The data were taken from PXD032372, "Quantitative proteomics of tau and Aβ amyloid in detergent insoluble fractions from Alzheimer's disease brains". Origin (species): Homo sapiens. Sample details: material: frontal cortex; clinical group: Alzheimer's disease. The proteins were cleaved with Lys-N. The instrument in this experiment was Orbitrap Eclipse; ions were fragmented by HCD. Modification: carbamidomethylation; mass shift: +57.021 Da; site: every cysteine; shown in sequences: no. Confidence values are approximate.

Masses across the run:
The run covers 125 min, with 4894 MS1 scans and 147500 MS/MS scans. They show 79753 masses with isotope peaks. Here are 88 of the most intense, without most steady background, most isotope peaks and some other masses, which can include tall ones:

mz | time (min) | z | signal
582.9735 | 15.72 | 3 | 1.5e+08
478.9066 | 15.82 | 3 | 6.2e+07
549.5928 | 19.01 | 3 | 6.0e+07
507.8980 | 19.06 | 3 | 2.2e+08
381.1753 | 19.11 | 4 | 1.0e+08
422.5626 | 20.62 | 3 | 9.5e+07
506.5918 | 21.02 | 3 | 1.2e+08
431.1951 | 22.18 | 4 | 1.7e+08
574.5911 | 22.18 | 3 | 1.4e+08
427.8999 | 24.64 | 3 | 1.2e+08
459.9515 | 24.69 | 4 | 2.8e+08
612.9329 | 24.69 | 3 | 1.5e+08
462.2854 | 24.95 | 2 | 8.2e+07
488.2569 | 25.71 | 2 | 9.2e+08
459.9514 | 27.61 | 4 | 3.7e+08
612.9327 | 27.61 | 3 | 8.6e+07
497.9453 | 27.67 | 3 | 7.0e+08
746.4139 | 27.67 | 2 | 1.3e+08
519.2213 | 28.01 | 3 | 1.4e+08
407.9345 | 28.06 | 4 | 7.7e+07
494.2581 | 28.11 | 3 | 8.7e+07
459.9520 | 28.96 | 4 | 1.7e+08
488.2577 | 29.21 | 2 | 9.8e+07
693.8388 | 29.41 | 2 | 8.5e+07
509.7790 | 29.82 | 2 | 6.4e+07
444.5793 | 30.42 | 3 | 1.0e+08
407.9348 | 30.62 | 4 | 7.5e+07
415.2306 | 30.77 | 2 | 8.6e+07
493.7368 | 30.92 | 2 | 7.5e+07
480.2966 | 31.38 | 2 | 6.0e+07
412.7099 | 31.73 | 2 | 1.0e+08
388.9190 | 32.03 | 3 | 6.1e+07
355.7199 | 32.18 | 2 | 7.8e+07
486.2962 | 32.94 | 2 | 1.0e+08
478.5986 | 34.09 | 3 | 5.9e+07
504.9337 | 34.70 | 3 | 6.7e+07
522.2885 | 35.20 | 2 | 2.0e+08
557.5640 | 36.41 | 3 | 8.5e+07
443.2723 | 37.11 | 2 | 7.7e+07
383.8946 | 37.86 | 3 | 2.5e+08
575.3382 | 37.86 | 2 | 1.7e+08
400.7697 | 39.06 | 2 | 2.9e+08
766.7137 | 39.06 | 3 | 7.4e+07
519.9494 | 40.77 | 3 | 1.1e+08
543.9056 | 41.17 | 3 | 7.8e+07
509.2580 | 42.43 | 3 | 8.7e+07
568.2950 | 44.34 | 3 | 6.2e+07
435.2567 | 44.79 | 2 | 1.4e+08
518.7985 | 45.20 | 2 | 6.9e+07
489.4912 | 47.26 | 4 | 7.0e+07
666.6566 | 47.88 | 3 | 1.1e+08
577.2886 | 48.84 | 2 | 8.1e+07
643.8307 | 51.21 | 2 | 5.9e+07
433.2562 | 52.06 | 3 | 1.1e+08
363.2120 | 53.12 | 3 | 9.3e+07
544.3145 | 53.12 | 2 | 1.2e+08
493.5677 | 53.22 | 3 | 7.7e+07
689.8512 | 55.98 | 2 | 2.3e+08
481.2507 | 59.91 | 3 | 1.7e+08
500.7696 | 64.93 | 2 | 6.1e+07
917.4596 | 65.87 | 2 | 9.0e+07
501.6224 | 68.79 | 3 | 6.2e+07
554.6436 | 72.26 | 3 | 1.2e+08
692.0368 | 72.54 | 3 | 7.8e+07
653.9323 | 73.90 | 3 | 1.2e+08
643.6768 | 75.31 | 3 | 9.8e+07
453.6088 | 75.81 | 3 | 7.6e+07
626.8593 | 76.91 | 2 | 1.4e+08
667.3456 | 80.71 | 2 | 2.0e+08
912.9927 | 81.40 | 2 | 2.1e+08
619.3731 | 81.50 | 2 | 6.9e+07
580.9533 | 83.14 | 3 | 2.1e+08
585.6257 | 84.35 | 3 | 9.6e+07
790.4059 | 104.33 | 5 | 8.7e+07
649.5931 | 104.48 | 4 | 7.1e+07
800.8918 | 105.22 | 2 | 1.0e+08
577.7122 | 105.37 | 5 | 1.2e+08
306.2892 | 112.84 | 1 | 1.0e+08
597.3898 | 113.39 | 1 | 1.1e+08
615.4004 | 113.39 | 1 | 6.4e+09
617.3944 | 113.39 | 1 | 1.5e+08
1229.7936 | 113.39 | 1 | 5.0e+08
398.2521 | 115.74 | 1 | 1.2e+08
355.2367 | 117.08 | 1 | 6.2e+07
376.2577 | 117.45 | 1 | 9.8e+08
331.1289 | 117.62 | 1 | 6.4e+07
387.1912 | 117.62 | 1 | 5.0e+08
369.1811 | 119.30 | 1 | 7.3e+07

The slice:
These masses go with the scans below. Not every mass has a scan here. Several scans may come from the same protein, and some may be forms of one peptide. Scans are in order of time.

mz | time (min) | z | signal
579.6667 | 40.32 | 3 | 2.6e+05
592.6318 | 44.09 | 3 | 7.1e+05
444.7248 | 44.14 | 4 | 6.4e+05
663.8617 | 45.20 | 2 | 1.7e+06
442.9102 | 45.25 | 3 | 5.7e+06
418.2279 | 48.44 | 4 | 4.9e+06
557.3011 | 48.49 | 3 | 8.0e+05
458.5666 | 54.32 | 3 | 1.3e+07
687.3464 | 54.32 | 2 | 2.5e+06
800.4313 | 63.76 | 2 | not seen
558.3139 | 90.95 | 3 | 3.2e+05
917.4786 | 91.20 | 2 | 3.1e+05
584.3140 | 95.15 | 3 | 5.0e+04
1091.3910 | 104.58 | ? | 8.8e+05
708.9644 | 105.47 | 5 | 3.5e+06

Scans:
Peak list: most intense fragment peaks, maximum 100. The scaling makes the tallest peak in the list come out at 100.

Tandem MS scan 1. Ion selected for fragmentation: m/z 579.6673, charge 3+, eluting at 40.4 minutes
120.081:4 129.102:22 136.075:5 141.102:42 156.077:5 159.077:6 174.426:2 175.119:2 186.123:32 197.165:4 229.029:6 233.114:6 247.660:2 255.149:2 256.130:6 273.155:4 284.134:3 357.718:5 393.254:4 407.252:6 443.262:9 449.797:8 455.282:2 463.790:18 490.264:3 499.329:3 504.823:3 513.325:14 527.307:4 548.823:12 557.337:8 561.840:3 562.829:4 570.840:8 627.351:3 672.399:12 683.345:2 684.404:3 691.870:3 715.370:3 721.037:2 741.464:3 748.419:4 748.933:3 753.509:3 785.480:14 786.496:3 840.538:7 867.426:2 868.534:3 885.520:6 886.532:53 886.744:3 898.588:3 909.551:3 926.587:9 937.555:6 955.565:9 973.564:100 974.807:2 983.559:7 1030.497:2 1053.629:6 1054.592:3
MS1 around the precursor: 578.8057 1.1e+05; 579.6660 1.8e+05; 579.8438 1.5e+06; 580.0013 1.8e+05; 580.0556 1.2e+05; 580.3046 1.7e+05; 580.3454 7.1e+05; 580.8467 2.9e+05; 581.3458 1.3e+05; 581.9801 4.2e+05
ID: KIIEEAPAPGIKSEVR
P(correct): 90%
Matched peaks: 175.119: y1+; 357.718: y6-NH3++; 443.262: y8++; 490.264: y4+; 527.307: y10++; 562.829: y11++; 627.351: y12++; 683.345: y13-NH3++; 684.404: b6+; 691.870: y13++; 748.419: y14++; 885.520: y8+

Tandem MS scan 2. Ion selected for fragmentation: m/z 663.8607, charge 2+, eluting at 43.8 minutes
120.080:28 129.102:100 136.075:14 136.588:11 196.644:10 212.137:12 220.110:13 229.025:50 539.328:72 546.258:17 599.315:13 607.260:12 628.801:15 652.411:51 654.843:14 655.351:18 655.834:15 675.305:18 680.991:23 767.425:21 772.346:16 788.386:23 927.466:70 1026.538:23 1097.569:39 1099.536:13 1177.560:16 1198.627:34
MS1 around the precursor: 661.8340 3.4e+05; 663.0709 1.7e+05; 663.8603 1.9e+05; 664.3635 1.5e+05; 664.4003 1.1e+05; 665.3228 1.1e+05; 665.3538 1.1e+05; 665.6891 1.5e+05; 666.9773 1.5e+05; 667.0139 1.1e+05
ID: KTAVCDIPPRGL
P(correct): 99%
Matched peaks: 212.137: b2-H2O+; 539.328: y5+; 652.411: y6+; 654.843: parent-H2O++; 655.351: parent-NH3++; 675.305: b6+; 767.425: y7+; 788.386: b7+; 927.466: y8+; 1026.538: y9+; 1097.569: y10+; 1198.627: y11+

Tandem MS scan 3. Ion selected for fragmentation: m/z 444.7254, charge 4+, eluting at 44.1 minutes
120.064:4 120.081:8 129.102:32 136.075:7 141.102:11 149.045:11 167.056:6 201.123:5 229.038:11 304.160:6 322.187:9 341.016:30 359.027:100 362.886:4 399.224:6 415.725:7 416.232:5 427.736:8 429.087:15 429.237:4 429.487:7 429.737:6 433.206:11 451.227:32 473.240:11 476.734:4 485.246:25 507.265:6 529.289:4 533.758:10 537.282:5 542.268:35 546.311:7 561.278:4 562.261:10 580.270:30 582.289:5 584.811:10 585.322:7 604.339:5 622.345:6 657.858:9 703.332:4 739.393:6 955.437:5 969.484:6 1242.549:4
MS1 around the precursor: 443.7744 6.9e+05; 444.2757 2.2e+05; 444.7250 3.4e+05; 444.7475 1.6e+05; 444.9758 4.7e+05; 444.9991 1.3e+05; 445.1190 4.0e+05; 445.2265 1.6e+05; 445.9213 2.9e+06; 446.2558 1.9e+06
ID: KFRNPPGGDNLEERF
P(correct): 99%
Matched peaks: 120.081: immonium F; 322.187: y2+; 399.224: b7++; 427.736: b8++; 451.227: y3+; 476.734: b9-NH3++; 485.246: b9++; 529.289: b4-NH3+; 533.758: b10-NH3++; 542.268: b10++; 546.311: b4+; 562.261: y4-H2O+; 580.270: y4+; 969.484: b9+

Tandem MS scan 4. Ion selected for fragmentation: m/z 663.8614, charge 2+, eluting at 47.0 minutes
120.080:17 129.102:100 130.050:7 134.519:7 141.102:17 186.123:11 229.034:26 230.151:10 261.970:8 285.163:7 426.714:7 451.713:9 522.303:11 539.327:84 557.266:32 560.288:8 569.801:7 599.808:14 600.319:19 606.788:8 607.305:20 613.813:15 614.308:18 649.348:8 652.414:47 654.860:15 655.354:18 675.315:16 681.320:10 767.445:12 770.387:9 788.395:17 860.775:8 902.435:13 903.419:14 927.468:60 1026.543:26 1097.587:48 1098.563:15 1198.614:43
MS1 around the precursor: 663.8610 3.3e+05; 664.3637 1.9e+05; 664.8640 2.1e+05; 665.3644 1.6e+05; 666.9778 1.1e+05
The same precursor as scan 2, but 3 min later. The peaks in common include that scan's b6+, b7+, y5+, y6+, y8+, y9+, y10+ and y11+.
ID: KTAVCDIPPRGL
P(correct): 99%
Matched peaks: 230.151: b2+; 522.303: y5-NH3+; 539.327: y5+; 560.288: b5+; 569.801: b10++; 599.808: y11++; 652.414: y6+; 654.860: parent-H2O++; 655.354: parent-NH3++; 675.315: b6+; 767.445: y7+; 770.387: b7-H2O+; 788.395: b7+; 927.468: y8+; 1026.543: y9+; 1097.587: y10+; 1198.614: y11+

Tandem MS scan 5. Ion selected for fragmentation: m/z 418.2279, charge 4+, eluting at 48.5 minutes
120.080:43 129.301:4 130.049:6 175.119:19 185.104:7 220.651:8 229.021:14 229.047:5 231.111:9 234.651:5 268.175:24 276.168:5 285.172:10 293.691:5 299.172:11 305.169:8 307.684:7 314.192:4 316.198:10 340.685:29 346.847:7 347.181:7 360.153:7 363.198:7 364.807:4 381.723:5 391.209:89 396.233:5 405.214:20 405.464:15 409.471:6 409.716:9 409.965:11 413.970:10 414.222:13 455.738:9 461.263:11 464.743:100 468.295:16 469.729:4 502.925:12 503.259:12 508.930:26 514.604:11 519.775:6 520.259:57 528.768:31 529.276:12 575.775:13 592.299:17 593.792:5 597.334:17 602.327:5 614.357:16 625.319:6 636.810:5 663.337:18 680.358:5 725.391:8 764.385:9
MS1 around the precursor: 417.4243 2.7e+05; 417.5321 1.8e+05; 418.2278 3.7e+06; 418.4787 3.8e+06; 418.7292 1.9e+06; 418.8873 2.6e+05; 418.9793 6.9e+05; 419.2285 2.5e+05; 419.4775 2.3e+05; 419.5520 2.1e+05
ID: KRISEQFTAMFRR
P(correct): 99%
Matched peaks: 120.080: immonium F; 175.119: y1+; 234.651: b4-NH3++; 268.175: b2-NH3+; 299.172: b5-NH3++; 305.169: y4++; 307.684: b5++; 314.192: y2-NH3+; 340.685: y5++; 347.181: y11++++; 363.198: b6-NH3++; 391.209: y6++; 413.970: parent-NH3++++; 414.222: parent-NH3++++ M+1; 455.738: y7-H2O++; 461.263: y3-NH3+; 464.743: y7++; 468.295: b4-NH3+; 514.604: y12+++; 519.775: y8-H2O++; 520.259: y8-NH3++; 528.768: y8++; 592.299: y4-NH3+; 597.334: b5-NH3+; 614.357: b5+; 636.810: y10++; 663.337: y5-NH3+; 680.358: y5+; 725.391: b6-NH3+; 764.385: y6-NH3+

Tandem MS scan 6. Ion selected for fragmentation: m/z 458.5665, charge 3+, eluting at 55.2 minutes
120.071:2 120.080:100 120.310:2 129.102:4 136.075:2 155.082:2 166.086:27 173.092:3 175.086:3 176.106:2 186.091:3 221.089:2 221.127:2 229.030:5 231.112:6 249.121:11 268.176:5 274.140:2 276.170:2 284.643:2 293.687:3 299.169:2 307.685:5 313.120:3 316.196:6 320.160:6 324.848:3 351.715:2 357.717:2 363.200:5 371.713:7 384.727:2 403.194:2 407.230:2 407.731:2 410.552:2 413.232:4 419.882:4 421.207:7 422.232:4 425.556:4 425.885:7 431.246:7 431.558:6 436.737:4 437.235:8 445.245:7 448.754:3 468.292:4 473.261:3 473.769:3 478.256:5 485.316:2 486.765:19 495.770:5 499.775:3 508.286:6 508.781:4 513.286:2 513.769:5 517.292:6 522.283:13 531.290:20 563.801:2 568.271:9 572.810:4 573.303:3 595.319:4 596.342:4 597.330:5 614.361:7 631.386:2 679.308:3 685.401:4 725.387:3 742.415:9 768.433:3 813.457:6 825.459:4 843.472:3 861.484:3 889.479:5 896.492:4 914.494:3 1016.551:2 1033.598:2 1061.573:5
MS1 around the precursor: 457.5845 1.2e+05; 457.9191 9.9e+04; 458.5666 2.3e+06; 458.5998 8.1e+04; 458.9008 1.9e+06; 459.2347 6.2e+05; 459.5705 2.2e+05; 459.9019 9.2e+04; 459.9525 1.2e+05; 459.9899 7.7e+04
ID: KRISEQFTAM[Oxidation]F
P(correct): 99%
Matched peaks: 120.080: immonium F; 155.082: int TA-H2O; 166.086: y1+; 173.092: int TA; 249.121: y2-CH4SO+; 268.176: b2-NH3+; 299.169: b5-NH3++; 307.685: b5++; 313.120: y2+; 320.160: y3-CH4SO+; 363.200: b6-NH3++; 371.713: b6++; 421.207: y4-CH4SO+; 436.737: b7-NH3++; 437.235: parent-CH4SO+++; 445.245: b7++; 468.292: b4-NH3+; 485.316: b4+; 486.765: b8-H2O++; 495.770: b8++; 522.283: b9-H2O++; 531.290: b9++; 568.271: y5-CH4SO+; 596.342: b5-H2O+; 597.330: b5-NH3+; 614.361: b5+; 725.387: b6-NH3+; 742.415: b6+; 889.479: b7+; 1061.573: b9+

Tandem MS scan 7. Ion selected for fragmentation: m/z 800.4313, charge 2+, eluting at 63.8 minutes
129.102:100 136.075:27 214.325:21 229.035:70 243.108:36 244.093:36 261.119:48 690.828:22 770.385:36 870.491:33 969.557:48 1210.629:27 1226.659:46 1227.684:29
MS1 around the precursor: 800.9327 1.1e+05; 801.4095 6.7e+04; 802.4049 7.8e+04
ID: KIIEGTEVVQEIQN
P(correct): 90%
Matched peaks: 243.108: y2-H2O+; 244.093: y2-NH3+; 261.119: y2+; 870.491: b8+; 969.557: b9+; 1226.659: b11+

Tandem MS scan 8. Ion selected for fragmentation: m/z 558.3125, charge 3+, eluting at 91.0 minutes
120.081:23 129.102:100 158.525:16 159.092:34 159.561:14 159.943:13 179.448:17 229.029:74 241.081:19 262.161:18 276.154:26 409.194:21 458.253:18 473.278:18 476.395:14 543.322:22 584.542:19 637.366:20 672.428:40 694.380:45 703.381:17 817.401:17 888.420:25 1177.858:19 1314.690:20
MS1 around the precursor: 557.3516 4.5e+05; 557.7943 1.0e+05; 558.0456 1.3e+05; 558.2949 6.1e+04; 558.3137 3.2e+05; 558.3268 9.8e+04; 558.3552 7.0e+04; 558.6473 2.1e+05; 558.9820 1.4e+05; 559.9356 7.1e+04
ID: KESLCQAALGLILKE
P(correct): 90%
Matched peaks: 276.154: y2+; 409.194: b7++; 458.253: b4+; 672.428: y6+; 817.401: b7+; 888.420: b8+

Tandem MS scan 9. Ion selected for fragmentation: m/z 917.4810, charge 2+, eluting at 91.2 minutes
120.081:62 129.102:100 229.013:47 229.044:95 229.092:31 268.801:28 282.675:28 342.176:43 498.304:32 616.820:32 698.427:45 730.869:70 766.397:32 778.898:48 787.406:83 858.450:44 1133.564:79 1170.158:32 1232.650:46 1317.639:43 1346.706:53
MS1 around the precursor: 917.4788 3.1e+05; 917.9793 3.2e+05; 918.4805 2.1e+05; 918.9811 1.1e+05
ID: KQIQSLCFQVNNLLE
P(correct): 99%
Matched peaks: 120.081: immonium F; 229.092: int NN; 342.176: int QVN; 498.304: b4+; 616.820: b10++; 698.427: b6+; 730.869: b12++; 778.898: b13-NH3++; 787.406: b13++; 858.450: b7+; 1133.564: b9+; 1232.650: b10+; 1346.706: b11+

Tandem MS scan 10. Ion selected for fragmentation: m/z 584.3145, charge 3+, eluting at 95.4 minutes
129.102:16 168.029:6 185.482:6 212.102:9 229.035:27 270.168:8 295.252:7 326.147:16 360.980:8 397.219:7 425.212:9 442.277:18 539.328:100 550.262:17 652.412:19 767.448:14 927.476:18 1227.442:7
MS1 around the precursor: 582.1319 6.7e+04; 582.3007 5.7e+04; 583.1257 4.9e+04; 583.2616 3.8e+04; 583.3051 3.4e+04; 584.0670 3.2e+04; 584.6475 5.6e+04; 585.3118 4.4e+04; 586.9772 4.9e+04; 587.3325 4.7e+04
Relative to scan 4, the neutral mass is about 424.21 Da heavier. The peaks in common include that scan's y5+, y6+ and y8+.
ID: PNNVKTAVCDIPPRGL
P(correct): 99%
Matched peaks: 212.102: b2+; 270.168: y5++; 326.147: b3+; 397.219: a4+; 425.212: b4+; 442.277: y4+; 539.328: y5+; 550.262: b10++; 652.412: y6+; 927.476: y8+

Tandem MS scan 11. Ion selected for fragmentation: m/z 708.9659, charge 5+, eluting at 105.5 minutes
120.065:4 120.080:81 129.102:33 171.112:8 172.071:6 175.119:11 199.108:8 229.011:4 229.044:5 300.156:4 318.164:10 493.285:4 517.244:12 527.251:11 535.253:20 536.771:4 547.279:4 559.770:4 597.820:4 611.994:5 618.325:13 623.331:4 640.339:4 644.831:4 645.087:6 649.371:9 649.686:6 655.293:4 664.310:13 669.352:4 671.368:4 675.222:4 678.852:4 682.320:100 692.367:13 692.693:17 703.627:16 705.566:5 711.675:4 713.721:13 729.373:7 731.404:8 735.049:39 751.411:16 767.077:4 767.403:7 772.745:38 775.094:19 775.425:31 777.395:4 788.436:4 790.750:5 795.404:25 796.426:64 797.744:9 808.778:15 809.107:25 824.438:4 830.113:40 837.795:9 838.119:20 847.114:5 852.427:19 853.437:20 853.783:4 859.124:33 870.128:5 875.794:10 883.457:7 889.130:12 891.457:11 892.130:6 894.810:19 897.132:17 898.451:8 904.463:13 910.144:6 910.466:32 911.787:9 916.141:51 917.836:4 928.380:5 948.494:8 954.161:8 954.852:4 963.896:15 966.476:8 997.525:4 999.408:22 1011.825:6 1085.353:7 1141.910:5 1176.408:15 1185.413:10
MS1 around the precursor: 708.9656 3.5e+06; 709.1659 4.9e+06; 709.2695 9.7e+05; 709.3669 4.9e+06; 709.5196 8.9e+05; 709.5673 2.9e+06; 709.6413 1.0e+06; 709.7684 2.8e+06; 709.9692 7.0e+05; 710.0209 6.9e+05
ID: KM[Oxidation]SATFIGNSTAIQELFKRISEQFTAM[Oxidation]FRR
P(correct): 90%
Matched peaks: 120.080: immonium F; 171.112: int IG; 172.071: int GN; 175.119: y1+; 517.244: b5-H2O+; 527.251: b10++; 535.253: b5+; 536.771: y8++; 618.325: b6-CH4SO+; 664.310: b6-H2O+; 682.320: b6+; 692.367: y16+++; 705.566: parent-NH3^5; 731.404: b7-CH4SO+; 735.049: y17+++; 772.745: y18+++; 777.395: b7-H2O+; 795.404: b7+; 796.426: y19+++; 830.113: y20+++; 852.427: b8+; 853.437: b8+ M+1; 859.124: y21+++; 897.132: y22+++; 916.141: y23+++; 966.476: b9+

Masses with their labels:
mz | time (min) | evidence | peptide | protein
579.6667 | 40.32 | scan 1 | KIIEEAPAPGIKSEVR | MCCC1
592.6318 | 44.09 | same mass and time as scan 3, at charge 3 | KFRNPPGGDNLEERF | TMEM30A
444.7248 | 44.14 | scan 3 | KFRNPPGGDNLEERF | TMEM30A
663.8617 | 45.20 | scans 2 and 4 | KTAVCDIPPRGL | TUBB4B (or a close relative)
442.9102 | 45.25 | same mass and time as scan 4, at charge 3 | KTAVCDIPPRGL | TUBB4B (or a close relative)
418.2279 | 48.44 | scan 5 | KRISEQFTAMFRR | TUBB4B (or a close relative)
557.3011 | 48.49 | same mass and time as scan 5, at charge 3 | KRISEQFTAMFRR | TUBB4B (or a close relative)
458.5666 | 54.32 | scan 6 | KRISEQFTAM[Oxidation]F | TUBB4B (or a close relative)
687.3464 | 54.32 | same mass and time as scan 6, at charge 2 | KRISEQFTAM[Oxidation]F | TUBB4B (or a close relative)
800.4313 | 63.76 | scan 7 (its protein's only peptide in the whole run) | KIIEGTEVVQEIQN | PIK3R4 (rests on one peptide)
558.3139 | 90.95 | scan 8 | KESLCQAALGLILKE | MCCC1
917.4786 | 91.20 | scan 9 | KQIQSLCFQVNNLLE | COPS4
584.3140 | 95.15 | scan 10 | PNNVKTAVCDIPPRGL | TUBB4B (or a close relative)
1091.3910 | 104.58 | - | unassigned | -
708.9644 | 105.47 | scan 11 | KM[Oxidation]SATFIGNSTAIQELFKRISEQFTAM[Oxidation]FRR | TUBB4B (or a close relative)

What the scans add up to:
- Scans 1 and 8: 2 peptides of Methylcrotonoyl-CoA carboxylase subunit alpha, mitochondrial (MCCC1, Q96RQ3). These scans cover residues 284-299 and 505-519 of its 725 residues.
- Scans 2, 4, 5, 6, 10 and 11: 5 peptides of Tubulin beta-4B chain (TUBB4B, P68371). These scans cover residues 346-391 of its 445 residues. Each could also come from a close relative.